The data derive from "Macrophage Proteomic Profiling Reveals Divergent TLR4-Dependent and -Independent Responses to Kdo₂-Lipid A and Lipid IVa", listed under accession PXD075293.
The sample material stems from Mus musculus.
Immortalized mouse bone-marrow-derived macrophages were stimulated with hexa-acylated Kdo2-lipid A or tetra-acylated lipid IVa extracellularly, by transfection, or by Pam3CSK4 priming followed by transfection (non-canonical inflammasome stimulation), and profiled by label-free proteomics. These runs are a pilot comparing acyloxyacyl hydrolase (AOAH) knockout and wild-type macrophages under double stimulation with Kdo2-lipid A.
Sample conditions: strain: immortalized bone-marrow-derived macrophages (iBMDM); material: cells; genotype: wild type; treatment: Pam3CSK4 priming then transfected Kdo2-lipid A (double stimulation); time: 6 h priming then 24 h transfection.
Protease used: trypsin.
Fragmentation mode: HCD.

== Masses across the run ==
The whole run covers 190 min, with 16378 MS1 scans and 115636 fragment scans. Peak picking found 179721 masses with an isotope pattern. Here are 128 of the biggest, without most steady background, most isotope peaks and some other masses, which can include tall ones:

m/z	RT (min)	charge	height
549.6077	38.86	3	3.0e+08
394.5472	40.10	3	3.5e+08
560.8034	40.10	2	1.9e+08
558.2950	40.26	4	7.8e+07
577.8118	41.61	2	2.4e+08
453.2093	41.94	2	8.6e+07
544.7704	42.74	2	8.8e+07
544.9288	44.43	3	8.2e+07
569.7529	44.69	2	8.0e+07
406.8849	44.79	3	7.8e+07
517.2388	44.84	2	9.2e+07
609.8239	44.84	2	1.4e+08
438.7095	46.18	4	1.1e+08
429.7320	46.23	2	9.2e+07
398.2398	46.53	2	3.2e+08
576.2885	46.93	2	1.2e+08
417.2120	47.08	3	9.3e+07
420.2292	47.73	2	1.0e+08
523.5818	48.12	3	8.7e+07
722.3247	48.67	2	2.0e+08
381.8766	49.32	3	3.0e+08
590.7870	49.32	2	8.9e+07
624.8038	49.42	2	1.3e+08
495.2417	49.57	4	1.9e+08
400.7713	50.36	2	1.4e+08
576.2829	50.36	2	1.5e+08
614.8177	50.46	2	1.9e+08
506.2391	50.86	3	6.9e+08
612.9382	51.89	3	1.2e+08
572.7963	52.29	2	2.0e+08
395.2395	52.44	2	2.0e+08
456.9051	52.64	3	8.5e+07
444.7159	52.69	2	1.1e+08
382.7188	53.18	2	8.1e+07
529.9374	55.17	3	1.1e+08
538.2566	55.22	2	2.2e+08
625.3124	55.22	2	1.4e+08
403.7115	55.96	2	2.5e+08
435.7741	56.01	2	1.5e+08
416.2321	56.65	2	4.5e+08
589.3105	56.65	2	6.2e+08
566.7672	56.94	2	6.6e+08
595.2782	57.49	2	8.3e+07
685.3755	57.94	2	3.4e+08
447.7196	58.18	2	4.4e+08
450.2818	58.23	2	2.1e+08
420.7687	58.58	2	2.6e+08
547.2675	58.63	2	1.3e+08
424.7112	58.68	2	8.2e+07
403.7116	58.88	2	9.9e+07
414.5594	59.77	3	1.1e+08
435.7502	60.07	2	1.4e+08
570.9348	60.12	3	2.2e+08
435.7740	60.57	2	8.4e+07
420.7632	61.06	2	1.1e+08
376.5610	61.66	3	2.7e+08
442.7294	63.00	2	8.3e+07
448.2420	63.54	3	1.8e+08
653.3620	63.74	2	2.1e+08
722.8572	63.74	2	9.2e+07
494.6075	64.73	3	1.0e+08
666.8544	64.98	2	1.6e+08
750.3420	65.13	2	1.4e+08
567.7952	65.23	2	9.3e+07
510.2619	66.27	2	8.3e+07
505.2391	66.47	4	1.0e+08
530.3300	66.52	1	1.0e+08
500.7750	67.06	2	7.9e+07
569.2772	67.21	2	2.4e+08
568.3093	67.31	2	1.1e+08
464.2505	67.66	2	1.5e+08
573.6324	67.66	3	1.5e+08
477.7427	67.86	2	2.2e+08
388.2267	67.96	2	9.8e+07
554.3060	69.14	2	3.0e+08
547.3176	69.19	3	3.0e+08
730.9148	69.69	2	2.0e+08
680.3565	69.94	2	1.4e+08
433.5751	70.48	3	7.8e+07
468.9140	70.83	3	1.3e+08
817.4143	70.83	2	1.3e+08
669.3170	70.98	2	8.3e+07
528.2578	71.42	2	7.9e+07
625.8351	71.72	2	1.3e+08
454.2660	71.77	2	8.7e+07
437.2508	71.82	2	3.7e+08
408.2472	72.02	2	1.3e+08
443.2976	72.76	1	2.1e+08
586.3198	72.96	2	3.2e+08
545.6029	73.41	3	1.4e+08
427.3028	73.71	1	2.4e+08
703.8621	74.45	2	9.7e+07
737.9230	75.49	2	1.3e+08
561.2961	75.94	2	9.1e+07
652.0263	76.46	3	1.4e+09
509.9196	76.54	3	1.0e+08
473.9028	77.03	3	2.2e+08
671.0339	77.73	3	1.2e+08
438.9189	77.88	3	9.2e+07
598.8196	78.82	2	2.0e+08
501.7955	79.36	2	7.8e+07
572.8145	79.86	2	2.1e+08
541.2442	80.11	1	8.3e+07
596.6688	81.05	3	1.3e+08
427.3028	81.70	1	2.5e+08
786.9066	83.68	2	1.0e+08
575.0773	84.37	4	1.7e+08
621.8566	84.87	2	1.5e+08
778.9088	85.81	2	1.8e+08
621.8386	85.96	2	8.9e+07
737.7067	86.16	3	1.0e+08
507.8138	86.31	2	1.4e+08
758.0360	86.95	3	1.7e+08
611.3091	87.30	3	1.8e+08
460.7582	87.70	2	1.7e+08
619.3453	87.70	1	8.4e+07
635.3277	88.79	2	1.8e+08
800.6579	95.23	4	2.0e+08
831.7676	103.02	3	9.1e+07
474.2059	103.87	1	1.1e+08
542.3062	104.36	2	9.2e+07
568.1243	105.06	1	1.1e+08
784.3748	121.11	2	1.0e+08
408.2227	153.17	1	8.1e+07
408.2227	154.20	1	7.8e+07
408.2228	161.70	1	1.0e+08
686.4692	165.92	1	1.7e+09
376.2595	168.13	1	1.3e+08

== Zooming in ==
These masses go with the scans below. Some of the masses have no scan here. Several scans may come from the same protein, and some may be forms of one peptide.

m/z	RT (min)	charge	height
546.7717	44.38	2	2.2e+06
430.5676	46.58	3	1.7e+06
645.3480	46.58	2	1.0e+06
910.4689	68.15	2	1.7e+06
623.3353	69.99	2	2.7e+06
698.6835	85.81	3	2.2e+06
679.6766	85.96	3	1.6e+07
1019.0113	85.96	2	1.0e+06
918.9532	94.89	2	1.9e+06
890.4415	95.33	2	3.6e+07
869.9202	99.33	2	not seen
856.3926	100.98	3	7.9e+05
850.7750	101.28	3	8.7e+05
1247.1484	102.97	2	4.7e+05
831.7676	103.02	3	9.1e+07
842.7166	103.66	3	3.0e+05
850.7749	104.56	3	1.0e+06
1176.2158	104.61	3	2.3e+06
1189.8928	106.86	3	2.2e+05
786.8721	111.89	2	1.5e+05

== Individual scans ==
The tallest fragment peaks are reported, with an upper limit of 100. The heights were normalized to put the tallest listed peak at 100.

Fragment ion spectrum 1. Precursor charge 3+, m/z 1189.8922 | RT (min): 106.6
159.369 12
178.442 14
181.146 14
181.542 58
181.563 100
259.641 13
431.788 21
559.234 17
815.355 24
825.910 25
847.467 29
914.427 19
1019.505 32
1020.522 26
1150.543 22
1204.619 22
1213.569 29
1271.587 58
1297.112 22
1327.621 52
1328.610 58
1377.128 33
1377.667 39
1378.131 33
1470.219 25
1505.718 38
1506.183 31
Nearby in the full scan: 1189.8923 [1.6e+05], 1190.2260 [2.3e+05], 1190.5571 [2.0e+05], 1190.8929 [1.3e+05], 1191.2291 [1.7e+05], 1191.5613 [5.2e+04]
Top hit: AEGSDVANAVLDGADC[Carbamidomethyl]IM[Oxidation]LSGETAK[Carbamidomethyl]GDYPLEAVR (long shot)
Peak labels: 559.23 b6+; 815.36 b9+; 847.47 y7+; 914.43 b10+; 1019.51 y9+; 1204.62 y10+; 1213.57 y22++; 1327.62 y24++

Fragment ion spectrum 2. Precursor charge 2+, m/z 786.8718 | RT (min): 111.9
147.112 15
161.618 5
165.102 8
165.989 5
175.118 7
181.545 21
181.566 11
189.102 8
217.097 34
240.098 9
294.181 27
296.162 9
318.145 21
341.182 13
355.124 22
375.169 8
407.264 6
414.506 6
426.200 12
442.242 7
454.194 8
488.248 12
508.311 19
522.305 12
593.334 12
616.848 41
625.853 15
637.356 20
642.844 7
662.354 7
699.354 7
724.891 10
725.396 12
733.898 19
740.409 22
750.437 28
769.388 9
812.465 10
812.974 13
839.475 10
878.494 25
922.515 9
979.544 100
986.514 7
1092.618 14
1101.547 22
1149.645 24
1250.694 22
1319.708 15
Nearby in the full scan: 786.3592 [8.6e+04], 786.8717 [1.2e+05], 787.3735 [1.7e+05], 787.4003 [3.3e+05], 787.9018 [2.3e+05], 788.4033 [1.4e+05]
Top hit: EQDVDM[Oxidation]VFASFIR (near certain)
Peak labels: 175.12 y1+; 240.10 b2-H2O+; 355.12 b3-H2O+; 454.19 b4-H2O+; 522.31 y4+; 593.33 y5+; 740.41 y6+; 839.48 y7+; 922.52 y8-CH4SO+; 986.51 y8+; 1101.55 y9+

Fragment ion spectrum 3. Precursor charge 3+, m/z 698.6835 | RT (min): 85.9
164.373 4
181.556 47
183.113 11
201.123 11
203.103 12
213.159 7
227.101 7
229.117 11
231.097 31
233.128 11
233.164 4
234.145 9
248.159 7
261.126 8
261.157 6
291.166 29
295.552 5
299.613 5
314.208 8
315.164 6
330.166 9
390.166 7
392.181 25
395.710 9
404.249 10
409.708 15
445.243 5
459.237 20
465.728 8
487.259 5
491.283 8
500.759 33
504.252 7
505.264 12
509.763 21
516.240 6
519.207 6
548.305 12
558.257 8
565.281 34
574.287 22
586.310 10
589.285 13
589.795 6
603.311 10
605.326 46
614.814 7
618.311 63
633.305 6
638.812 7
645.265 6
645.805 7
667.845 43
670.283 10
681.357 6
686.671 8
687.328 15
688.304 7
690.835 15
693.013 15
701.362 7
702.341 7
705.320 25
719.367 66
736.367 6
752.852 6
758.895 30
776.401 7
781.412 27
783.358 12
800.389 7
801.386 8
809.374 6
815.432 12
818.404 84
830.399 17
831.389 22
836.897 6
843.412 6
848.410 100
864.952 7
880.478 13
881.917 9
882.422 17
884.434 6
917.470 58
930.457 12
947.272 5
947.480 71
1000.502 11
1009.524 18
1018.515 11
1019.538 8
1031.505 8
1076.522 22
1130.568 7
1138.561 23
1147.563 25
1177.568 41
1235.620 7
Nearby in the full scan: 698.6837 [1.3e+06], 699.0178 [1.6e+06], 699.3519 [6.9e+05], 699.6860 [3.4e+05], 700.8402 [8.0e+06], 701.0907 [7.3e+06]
Top hit: EK[Carbamidomethyl]GADFLVTEVENGGSLGSK (toss-up); E[Carbamidomethyl]KGADFLVTEVENGGSLGSK (long shot); EKGAD[Carbamidomethyl]FLVTEVENGGSLGSK (long shot)
Positional isomers that this scan does not fully resolve.
Peak labels for the leading candidate: 183.11 VT-H2O internal; 201.12 VT internal; 203.10 TE-CO internal; 213.16 LV internal; 229.12 EV internal; 231.10 TE internal; 234.15 y2+; 291.17 y3+; 314.21 LVT internal; 315.16 b2+; 330.17 VTE internal; 404.25 y4+; 409.71 b7++; 459.24 b8++; 465.73 y10-NH3++; 491.28 y5+; 500.76 b9-H2O++; 509.76 b9++; 548.31 y6+; 558.26 b5+; 565.28 b10-H2O++; 574.29 b10++; 589.29 y12++; 605.33 y7+; 614.81 b11-H2O++; 693.01 parent-NH3+++; 701.36 y8-H2O+; 702.34 y8-NH3+; 705.32 b6+; 719.37 y8+; 800.39 b7-H2O+; 801.39 b7-NH3+; 818.40 b7+; 830.40 y9-H2O+; 831.39 y9-NH3+; 836.90 b16-H2O++; 848.41 y9+; 881.92 y18-NH3++; 882.42 y18-NH3++ isotope; 917.47 b8+; 930.46 y10-NH3+; 947.48 y10+; 1000.50 b9-H2O+; 1018.52 b9+; 1076.52 y11+; 1147.56 b10+; 1177.57 y12+

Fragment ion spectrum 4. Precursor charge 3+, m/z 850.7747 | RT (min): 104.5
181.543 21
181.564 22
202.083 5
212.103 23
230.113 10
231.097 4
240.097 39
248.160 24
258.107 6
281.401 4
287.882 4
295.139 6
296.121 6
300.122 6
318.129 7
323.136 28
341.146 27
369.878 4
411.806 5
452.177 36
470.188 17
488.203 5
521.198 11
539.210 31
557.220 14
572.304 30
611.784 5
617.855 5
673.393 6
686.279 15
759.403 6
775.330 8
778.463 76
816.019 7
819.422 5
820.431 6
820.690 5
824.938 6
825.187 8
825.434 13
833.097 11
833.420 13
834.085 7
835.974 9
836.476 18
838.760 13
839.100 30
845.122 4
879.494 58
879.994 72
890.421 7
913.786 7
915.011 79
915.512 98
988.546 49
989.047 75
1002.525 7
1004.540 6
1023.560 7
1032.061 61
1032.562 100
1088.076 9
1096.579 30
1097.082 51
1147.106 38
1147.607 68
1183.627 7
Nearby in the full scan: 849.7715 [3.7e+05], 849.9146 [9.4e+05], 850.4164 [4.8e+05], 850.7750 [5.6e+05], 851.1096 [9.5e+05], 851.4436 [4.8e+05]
Top hit: E[Carbamidomethyl]ATESFASDPILYRPVAVALDTK (toss-up); [Carbamidomethyl]-EATESFASDPILYRPVAVALDTK (long shot)
Positional isomers that this scan does not fully resolve.
Peak labels for the leading candidate: 230.11 a2+; 240.10 b2-H2O+; 248.16 y2+; 258.11 b2+; 318.13 TES internal; 341.15 b3-H2O+; 470.19 b4-H2O+; 488.20 b4+; 557.22 b5-H2O+; 673.39 y12++; 775.33 b7-H2O+; 778.46 y14++; 835.97 y15++; 836.48 y15++ isotope; 879.49 y16++; 879.99 y16++ isotope; 915.01 y17++; 915.51 y17++ isotope; 988.55 y18++; 989.05 y18++ isotope; 1032.06 y19++; 1032.56 y19++ isotope; 1088.08 y20-NH3++; 1096.58 y20++; 1097.08 y20++ isotope; 1147.11 y21++; 1147.61 y21++ isotope

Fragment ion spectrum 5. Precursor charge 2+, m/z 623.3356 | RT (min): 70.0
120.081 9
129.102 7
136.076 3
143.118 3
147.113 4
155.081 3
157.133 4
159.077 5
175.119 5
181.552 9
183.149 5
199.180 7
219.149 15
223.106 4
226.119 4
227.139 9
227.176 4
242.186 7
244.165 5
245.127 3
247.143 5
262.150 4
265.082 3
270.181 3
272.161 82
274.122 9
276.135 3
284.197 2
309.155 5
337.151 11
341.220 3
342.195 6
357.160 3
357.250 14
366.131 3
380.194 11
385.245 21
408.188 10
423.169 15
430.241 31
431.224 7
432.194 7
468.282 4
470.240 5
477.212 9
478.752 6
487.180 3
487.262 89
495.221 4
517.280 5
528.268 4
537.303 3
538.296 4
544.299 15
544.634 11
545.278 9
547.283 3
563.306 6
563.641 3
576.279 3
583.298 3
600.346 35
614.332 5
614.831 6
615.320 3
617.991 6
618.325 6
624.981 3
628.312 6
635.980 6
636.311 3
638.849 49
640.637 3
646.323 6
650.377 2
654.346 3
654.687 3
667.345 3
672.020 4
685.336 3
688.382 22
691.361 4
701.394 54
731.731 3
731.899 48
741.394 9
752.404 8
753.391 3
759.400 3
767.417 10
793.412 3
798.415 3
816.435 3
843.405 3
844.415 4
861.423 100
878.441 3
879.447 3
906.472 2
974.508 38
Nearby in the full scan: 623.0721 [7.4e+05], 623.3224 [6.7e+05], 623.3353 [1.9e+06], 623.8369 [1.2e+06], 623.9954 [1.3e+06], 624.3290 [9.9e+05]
Top hit: TGIIC[Carbamidomethyl]TIGPASR (near certain)
Peak labels: 155.08 GP internal; 159.08 b2+; 175.12 y1+; 199.18 II-CO internal; 226.12 GPA internal; 227.18 II internal; 244.17 a3+; 245.13 y2-NH3+; 262.15 y2+; 272.16 b3+; 274.12 IC[Carbamidomethyl] internal; 284.20 GII internal; 342.20 y7-H2O++; 357.25 a4+; 385.25 b4+; 430.24 y4+; 432.19 C[Carbamidomethyl]TIG internal; 470.24 y5-NH3+; 478.75 y9-H2O++; 487.26 y5+; 517.28 a5+; 544.30 y10++; 545.28 b5+; 600.35 y6+; 614.33 parent-H2O++; 614.83 parent-H2O++ isotope; 618.33 a6+; 628.31 b6-H2O+; 646.32 b6+; 701.39 y7+; 741.39 b7-H2O+; 759.40 b7+; 798.42 b8-H2O+; 816.44 b8+; 861.42 y8+; 974.51 y9+

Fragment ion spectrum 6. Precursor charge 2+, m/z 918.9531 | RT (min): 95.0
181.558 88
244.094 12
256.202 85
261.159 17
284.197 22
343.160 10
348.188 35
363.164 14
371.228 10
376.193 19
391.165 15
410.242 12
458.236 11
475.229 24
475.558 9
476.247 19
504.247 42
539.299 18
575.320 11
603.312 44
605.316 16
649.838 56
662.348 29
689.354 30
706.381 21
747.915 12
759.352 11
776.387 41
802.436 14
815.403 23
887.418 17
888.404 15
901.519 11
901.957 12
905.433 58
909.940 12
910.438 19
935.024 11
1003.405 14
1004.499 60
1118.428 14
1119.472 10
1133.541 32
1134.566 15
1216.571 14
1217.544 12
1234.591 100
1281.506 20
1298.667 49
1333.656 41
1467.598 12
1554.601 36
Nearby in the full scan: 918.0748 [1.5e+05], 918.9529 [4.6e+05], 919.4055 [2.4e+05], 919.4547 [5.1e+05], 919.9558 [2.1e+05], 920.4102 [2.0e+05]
Top hit: no peptide assigned

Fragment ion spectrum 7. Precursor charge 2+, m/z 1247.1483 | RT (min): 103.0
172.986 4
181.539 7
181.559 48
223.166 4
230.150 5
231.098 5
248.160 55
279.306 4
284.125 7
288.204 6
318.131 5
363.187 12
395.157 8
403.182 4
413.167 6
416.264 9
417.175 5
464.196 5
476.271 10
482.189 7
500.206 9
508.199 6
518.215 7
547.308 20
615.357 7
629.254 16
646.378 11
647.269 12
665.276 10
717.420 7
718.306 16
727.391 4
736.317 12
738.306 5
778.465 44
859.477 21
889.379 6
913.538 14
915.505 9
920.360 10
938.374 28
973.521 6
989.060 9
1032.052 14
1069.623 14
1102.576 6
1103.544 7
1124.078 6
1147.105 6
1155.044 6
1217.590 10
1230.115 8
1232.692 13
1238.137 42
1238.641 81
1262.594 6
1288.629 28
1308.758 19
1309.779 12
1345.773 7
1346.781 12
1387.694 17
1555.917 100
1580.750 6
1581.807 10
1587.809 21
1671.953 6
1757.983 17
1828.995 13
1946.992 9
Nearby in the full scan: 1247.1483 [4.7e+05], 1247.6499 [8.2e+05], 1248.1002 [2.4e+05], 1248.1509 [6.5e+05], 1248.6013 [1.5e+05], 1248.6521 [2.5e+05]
Top hit: EATESFASDPILYRPVAVALDTK (near certain)
Peak labels: 230.15 y2-H2O+; 231.10 TE internal; 248.16 y2+; 284.13 b3-H2O+; 318.13 TES internal; 363.19 y3+; 413.17 b4-H2O+; 476.27 y4+; 500.21 b5-H2O+; 518.22 b5+; 547.31 y5+; 646.38 y6+; 647.27 b6-H2O+; 665.28 b6+; 717.42 y7+; 718.31 b7-H2O+; 736.32 b7+; 778.47 y14++; 913.54 y9+; 920.36 b9-H2O+; 938.37 b9+; 1032.05 y19++; 1069.62 y10+; 1147.11 y21++; 1232.69 y11+; 1238.14 parent-H2O++; 1238.64 parent-NH3++; 1345.77 y12+; 1346.78 y12+ isotope; 1555.92 y14+; 1580.75 b14+; 1757.98 y16+; 1829.00 y17+; 1946.99 b18+

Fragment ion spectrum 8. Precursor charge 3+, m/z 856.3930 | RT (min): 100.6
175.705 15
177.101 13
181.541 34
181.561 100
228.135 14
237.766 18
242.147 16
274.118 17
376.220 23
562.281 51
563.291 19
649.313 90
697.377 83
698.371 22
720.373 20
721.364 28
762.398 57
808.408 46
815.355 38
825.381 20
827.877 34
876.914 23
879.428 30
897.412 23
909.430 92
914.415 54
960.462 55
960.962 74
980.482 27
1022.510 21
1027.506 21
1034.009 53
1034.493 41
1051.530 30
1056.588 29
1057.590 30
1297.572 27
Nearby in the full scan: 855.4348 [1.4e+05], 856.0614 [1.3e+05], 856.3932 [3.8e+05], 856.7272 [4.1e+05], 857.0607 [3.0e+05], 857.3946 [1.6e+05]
Top hit: AEGSDVANAVLDGADC[Carbamidomethyl]IM[Oxidation]LSGETAK[Carbamidomethyl] (long shot); AEGSDVANAVLDGADC[Carbamidomethyl]IM[Oxidation]LSGE[Carbamidomethyl]TAK (long shot)
Positional isomers that this scan does not fully resolve.
Peak labels for the leading candidate: 376.22 y3+; 562.28 y5+; 649.31 y6+; 762.40 y7+; 815.36 b9+; 876.91 y16++; 897.41 b10-NH3+; 909.43 y8+; 914.42 b10+; 960.46 y18-H2O++; 960.96 y18-H2O++ isotope; 1022.51 y9+; 1027.51 b11+; 1297.57 y11+

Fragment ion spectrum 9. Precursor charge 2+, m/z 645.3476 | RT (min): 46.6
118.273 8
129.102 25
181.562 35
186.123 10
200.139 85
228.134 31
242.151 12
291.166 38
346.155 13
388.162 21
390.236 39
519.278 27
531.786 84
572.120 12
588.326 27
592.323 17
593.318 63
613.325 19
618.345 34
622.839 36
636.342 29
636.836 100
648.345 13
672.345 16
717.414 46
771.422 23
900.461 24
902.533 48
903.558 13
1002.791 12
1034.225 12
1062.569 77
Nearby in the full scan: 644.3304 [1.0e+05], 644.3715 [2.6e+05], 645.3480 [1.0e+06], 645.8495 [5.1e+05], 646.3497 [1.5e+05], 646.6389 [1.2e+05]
Top hit: NIC[Carbamidomethyl]K[Carbamidomethyl]VVEVGSK (very likely)
Peak labels: 129.10 y1-H2O+; 200.14 a2+; 228.13 b2+; 291.17 y3+; 346.16 C[Carbamidomethyl]K[Carbamidomethyl] internal; 388.16 b3+; 390.24 y4+; 519.28 y5+; 531.79 y9++; 588.33 y10++; 618.35 y6+; 636.34 parent-H2O++; 636.84 parent-NH3++; 672.35 b5+; 717.41 y7+; 771.42 b6+; 900.46 b7+; 902.53 y8+; 1062.57 y9+

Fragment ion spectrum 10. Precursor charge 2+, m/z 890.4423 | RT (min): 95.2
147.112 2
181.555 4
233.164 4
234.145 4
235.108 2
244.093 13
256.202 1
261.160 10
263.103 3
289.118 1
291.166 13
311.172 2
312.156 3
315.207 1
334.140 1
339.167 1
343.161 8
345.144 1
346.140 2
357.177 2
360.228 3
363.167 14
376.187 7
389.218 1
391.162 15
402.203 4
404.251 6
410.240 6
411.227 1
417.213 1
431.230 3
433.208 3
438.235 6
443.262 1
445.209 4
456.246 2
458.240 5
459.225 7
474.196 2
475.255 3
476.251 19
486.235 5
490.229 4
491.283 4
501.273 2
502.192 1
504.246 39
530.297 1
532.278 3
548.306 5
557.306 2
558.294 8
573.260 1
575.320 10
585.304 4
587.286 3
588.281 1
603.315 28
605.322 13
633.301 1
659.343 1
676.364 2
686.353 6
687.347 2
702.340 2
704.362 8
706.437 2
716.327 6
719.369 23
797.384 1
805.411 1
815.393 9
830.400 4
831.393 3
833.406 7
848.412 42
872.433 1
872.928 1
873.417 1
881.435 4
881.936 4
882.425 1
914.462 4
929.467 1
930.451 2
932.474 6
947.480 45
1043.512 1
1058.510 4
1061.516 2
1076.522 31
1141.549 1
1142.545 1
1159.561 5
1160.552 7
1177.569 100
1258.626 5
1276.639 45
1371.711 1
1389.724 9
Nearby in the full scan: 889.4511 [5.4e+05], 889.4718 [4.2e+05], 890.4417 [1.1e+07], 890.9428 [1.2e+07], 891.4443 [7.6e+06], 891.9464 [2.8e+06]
Top hit: GADFLVTEVENGGSLGSK (near certain)
Peak labels: 147.11 y1+; 233.16 FL-CO internal; 234.15 y2+; 235.11 DF-CO internal; 244.09 b3+; 261.16 FL internal; 263.10 DF internal; 291.17 y3+; 334.14 ADF internal; 343.16 VEN internal; 360.23 FLV internal; 363.17 a4+; 376.19 DFL internal; 391.16 b4+; 404.25 y4+; 475.26 DFLV internal; 476.25 a5+; 486.24 b5-H2O+; 491.28 y5+; 504.25 b5+; 530.30 y6-H2O+; 548.31 y6+; 575.32 a6+; 585.30 b6-H2O+; 603.32 b6+; 605.32 y7+; 676.36 a7+; 686.35 b7-H2O+; 702.34 y8-NH3+; 704.36 b7+; 719.37 y8+; 805.41 a8+; 815.39 b8-H2O+; 830.40 y9-H2O+; 831.39 y9-NH3+; 833.41 b8+; 848.41 y9+; 881.44 parent-H2O++; 881.94 parent-NH3++; 914.46 b9-H2O+; 929.47 y10-H2O+; 930.45 y10-NH3+; 932.47 b9+; 947.48 y10+; 1043.51 b10-H2O+; 1058.51 y11-H2O+; 1061.52 b10+; 1076.52 y11+; 1159.56 y12-H2O+; 1160.55 y12-NH3+; 1177.57 y12+; 1258.63 y13-H2O+; 1276.64 y13+; 1371.71 y14-H2O+; 1389.72 y14+

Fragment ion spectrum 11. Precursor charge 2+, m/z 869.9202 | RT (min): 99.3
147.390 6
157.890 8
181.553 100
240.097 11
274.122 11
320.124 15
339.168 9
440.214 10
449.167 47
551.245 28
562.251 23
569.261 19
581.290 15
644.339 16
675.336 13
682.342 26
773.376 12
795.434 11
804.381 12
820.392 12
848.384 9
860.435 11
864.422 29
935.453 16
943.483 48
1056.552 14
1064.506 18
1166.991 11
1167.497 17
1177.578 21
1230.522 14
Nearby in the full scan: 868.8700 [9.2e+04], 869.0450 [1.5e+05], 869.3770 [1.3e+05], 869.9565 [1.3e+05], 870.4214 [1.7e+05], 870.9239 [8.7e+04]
Top hit: [Carbamidomethyl]-FDEILEASDGIM[Oxidation]VAR (long shot)
Peak labels: 320.12 b2+; 449.17 b3+; 562.25 b4+; 675.34 b5+; 804.38 b6+; 864.42 y8+; 935.45 y9+; 1064.51 y10+; 1177.58 y11+

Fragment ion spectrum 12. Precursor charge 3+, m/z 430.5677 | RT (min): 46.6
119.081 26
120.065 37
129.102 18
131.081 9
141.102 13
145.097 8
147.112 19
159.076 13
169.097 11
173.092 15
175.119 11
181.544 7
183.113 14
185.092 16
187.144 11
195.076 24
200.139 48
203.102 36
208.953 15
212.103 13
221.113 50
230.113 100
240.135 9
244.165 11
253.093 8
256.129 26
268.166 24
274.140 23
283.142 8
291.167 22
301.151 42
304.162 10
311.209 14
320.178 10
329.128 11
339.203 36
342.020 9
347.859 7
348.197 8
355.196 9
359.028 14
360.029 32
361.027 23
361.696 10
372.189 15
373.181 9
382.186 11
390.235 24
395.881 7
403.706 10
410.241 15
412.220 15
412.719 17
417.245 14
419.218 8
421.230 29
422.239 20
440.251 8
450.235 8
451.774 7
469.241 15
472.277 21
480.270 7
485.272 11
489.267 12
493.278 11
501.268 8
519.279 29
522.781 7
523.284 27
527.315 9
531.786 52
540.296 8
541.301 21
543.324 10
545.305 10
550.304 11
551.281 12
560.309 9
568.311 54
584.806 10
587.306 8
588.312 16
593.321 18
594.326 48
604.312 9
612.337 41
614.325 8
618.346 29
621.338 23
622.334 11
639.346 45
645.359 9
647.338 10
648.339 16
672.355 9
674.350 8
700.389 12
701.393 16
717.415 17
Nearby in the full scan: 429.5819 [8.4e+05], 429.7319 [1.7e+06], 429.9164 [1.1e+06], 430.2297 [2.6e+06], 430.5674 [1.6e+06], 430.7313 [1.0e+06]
The same neutral mass as scan 9, at another charge and at about the same time. Recurring here: that scan's b5+, y3+, y4+, y5+, y6+, y7+ and y9++.
Top hit: NIC[Carbamidomethyl]K[Carbamidomethyl]VVEVGSK (likely); [Carbamidomethyl]-NIC[Carbamidomethyl]KVVEVGSK (long shot)
Positional isomers that this scan does not fully resolve.
Peak labels for the leading candidate: 129.10 y1-H2O+; 147.11 y1+; 200.14 a2+; 274.14 y3-NH3+; 291.17 y3+; 390.24 y4+; 451.77 y8++; 501.27 y5-H2O+; 519.28 y5+; 522.78 y9-H2O++; 531.79 y9++; 618.35 y6+; 672.36 b5+; 700.39 y7-NH3+; 717.42 y7+

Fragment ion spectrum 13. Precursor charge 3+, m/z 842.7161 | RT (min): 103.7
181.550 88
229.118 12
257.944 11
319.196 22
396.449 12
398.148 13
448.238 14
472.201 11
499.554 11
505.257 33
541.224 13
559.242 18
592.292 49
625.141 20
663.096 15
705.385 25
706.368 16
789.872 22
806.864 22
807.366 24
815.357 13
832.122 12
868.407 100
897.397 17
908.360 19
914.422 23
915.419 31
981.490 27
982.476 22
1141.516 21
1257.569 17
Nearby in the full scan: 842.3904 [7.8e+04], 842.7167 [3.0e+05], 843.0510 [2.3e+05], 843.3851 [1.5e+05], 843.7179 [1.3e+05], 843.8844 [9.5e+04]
Top hit: AEGSDVANAVLDGADC[Carbamidomethyl]IM[Dioxidation]LSGETAK (toss-up)
Peak labels: 229.12 LD internal; 319.20 y3+; 448.24 y4+; 505.26 y5+; 541.22 b6-H2O+; 559.24 b6+; 592.29 y6+; 705.39 y7+; 806.86 y15++; 807.37 y15++ isotope; 815.36 b9+; 868.41 y8+; 897.40 b10-NH3+; 914.42 b10+; 981.49 y9+; 1141.52 y10+

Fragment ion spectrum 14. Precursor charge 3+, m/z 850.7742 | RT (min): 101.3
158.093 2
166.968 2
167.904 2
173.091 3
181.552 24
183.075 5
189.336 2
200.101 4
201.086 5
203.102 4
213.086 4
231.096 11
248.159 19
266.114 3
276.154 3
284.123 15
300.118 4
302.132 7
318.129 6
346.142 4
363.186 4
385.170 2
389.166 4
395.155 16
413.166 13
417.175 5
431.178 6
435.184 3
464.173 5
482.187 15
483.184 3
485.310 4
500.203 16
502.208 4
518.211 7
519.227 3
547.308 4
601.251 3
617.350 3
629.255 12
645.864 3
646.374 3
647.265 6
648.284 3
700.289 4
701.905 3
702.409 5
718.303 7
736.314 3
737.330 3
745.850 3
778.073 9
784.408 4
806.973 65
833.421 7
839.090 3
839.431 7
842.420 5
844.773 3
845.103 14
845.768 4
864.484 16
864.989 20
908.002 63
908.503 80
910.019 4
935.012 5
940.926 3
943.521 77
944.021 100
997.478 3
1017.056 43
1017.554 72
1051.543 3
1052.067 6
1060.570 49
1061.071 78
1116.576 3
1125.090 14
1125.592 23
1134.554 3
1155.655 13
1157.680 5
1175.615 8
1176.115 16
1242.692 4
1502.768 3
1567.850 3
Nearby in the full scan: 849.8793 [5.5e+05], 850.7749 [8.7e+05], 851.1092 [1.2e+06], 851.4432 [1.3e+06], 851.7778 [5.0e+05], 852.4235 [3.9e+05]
Top hit: no peptide assigned

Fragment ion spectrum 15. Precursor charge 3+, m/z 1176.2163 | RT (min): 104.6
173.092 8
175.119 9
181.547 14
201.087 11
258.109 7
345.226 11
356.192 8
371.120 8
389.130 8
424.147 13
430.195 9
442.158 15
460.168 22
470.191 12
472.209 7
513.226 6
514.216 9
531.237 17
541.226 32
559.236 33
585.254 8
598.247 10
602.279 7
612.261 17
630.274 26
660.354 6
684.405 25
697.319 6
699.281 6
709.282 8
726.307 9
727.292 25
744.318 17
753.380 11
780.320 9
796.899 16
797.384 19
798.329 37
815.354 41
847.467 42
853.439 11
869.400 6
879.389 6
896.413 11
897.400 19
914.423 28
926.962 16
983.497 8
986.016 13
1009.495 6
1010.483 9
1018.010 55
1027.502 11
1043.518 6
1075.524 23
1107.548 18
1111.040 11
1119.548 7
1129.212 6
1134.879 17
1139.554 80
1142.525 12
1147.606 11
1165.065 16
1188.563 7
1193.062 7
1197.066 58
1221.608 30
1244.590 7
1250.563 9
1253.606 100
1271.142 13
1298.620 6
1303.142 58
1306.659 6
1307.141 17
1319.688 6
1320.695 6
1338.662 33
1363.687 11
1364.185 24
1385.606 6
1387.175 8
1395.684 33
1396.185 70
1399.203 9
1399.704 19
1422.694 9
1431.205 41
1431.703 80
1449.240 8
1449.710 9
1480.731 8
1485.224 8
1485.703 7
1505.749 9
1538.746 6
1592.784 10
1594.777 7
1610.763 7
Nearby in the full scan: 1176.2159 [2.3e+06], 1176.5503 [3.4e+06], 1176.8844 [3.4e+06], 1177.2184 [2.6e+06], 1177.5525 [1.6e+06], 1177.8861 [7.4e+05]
Top hit: AEGSDVANAVLDGADC[Carbamidomethyl]IM[Dioxidation]LSGETAKGDYPLEAVR (very likely)
Peak labels: 173.09 a2+; 175.12 y1+; 201.09 b2+; 258.11 b3+; 345.23 y3+; 356.19 VANA internal; 389.13 EGSD internal; 442.16 b5-H2O+; 460.17 b5+; 531.24 a6+; 541.23 b6-H2O+; 559.24 b6+; 602.28 a7+; 612.26 b7-H2O+; 630.27 b7+; 660.35 y12++; 684.41 y6+; 726.31 b8-H2O+; 727.29 b8-NH3+; 744.32 b8+; 753.38 y14++; 796.90 y15++; 798.33 b9-NH3+; 815.35 b9+; 847.47 y7+; 853.44 y16++; 896.41 b10-H2O+; 897.40 b10-NH3+; 914.42 b10+; 1009.50 b11-H2O+; 1010.48 b11-NH3+; 1027.50 b11+; 1142.53 b12+; 1147.61 y10+; 1193.06 y22++; 1250.56 y23++; 1298.62 y24-NH3++; 1319.69 y12+; 1320.70 y12+ isotope; 1385.61 b15+; 1431.70 y13-NH3+; 1505.75 y14+; 1592.78 y15+

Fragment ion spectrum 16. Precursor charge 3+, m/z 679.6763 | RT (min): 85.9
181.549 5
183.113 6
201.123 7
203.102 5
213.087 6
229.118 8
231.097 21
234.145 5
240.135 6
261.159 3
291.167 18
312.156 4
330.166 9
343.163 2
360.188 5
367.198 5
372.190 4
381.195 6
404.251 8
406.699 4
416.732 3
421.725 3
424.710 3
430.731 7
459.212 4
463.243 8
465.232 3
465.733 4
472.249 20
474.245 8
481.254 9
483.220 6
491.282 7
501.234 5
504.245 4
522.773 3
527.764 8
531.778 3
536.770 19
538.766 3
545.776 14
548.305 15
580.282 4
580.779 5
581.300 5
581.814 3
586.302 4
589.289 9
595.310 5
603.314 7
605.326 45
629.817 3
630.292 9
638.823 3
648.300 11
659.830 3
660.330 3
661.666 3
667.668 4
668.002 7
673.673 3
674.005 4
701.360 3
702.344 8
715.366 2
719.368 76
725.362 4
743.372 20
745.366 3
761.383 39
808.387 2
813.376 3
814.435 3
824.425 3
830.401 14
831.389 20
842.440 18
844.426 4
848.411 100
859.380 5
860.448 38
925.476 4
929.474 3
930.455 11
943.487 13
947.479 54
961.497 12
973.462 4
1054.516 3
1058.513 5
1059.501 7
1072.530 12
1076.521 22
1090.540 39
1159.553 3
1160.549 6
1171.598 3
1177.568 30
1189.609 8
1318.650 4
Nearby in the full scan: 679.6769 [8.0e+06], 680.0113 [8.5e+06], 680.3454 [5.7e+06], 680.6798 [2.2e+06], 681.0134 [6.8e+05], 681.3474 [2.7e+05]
Against scan 10, this peptide measures about 257.14 Da heavier. Shared peaks include scan 10's y5+, y6+, y7+, y8+, y9+, y10+, y11+ and y12+. Moved by the same mass: that scan's b3+ to 501.23 (b5+ here), b4+ to 648.30 (b6+ here), b5+ to 761.38 (b7+ here), b6+ to 860.45 (b8+ here), b7+ to 961.50 (b9+ here).
Top hit: EKGADFLVTEVENGGSLGSK (near certain)
Peak labels: 183.11 VT-H2O internal; 201.12 VT internal; 203.10 TE-CO internal; 213.09 TE-H2O internal; 229.12 EV internal; 231.10 TE internal; 234.15 y2+; 240.14 b2-H2O+; 261.16 FL internal; 291.17 y3+; 312.16 VTE-H2O internal; 330.17 VTE internal; 343.16 VEN internal; 360.19 y8++; 372.19 b7-H2O++; 381.20 b7++; 404.25 y4+; 421.73 b8-H2O++; 424.71 y9++; 430.73 b8++; 459.21 TEVE internal; 465.73 y10-NH3++; 472.25 b9-H2O++; 474.25 y10++; 481.25 b9++; 483.22 b5-H2O+; 491.28 y5+; 501.23 b5+; 536.77 b10-H2O++; 538.77 y11++; 545.78 b10++; 548.31 y6+; 580.28 y12-H2O++; 580.78 y12-NH3++; 586.30 b11-H2O++; 589.29 y12++; 595.31 b11++; 605.33 y7+; 629.82 y13-H2O++; 630.29 b6-H2O+; 638.82 y13++; 648.30 b6+; 659.83 b12++; 660.33 b12++ isotope; 673.67 parent-H2O+++; 674.01 parent-NH3+++; 701.36 y8-H2O+; 702.34 y8-NH3+; 719.37 y8+; 743.37 b7-H2O+; 745.37 b14++; 761.38 b7+; 808.39 b16-H2O++; 830.40 y9-H2O+; 831.39 y9-NH3+; 842.44 b8-H2O+; 848.41 y9+; 860.45 b8+; 929.47 y10-H2O+; 930.46 y10-NH3+; 943.49 b9-H2O+; 947.48 y10+; 961.50 b9+; 1058.51 y11-H2O+; 1059.50 y11-NH3+; 1072.53 b10-H2O+; 1076.52 y11+; 1090.54 b10+; 1159.55 y12-H2O+; 1160.55 y12-NH3+; 1171.60 b11-H2O+; 1177.57 y12+; 1189.61 b11+; 1318.65 b12+

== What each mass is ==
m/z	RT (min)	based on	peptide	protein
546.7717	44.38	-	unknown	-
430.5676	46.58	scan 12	NIC[Carbamidomethyl]K[Carbamidomethyl]VVEVGSK (site uncertain)	Pkm
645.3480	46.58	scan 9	NIC[Carbamidomethyl]K[Carbamidomethyl]VVEVGSK	Pkm
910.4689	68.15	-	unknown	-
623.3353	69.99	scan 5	TGIIC[Carbamidomethyl]TIGPASR	Pkm
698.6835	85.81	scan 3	EK[Carbamidomethyl]GADFLVTEVENGGSLGSK (only a guess)	Pkm, if the peptide is right
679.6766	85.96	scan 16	EKGADFLVTEVENGGSLGSK	Pkm
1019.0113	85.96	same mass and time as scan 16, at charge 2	EKGADFLVTEVENGGSLGSK	Pkm
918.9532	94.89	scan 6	unknown	-
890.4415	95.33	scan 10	GADFLVTEVENGGSLGSK	Pkm
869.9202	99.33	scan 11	[Carbamidomethyl]-FDEILEASDGIM[Oxidation]VAR (only a guess)	Pkm, if the peptide is right
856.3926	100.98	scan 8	AEGSDVANAVLDGADC[Carbamidomethyl]IM[Oxidation]LSGETAK[Carbamidomethyl] (only a guess)	Pkm, if the peptide is right
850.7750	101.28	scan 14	unknown	-
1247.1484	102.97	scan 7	EATESFASDPILYRPVAVALDTK	Pkm
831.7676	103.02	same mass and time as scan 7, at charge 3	EATESFASDPILYRPVAVALDTK	Pkm
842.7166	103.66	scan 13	AEGSDVANAVLDGADC[Carbamidomethyl]IM[Dioxidation]LSGETAK (only a guess)	Pkm, if the peptide is right
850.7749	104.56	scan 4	E[Carbamidomethyl]ATESFASDPILYRPVAVALDTK (only a guess)	Pkm, if the peptide is right
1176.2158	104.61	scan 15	AEGSDVANAVLDGADC[Carbamidomethyl]IM[Dioxidation]LSGETAKGDYPLEAVR	Pkm
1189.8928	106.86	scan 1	AEGSDVANAVLDGADC[Carbamidomethyl]IM[Oxidation]LSGETAK[Carbamidomethyl]GDYPLEAVR (only a guess)	Pkm, if the peptide is right
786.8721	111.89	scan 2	EQDVDM[Oxidation]VFASFIR	Pkm

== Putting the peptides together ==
- Scans 2, 5, 7, 9, 10, 12, 15 and 16: 7 peptides of Pyruvate kinase PKM (Pkm, P52480). These scans cover residues 45-56, 93-115, 163-173, 187-206, 234-246 and 343-376 of its 531 residues. Scans 1, 3, 4, 8, 11 and 13 may belong here too.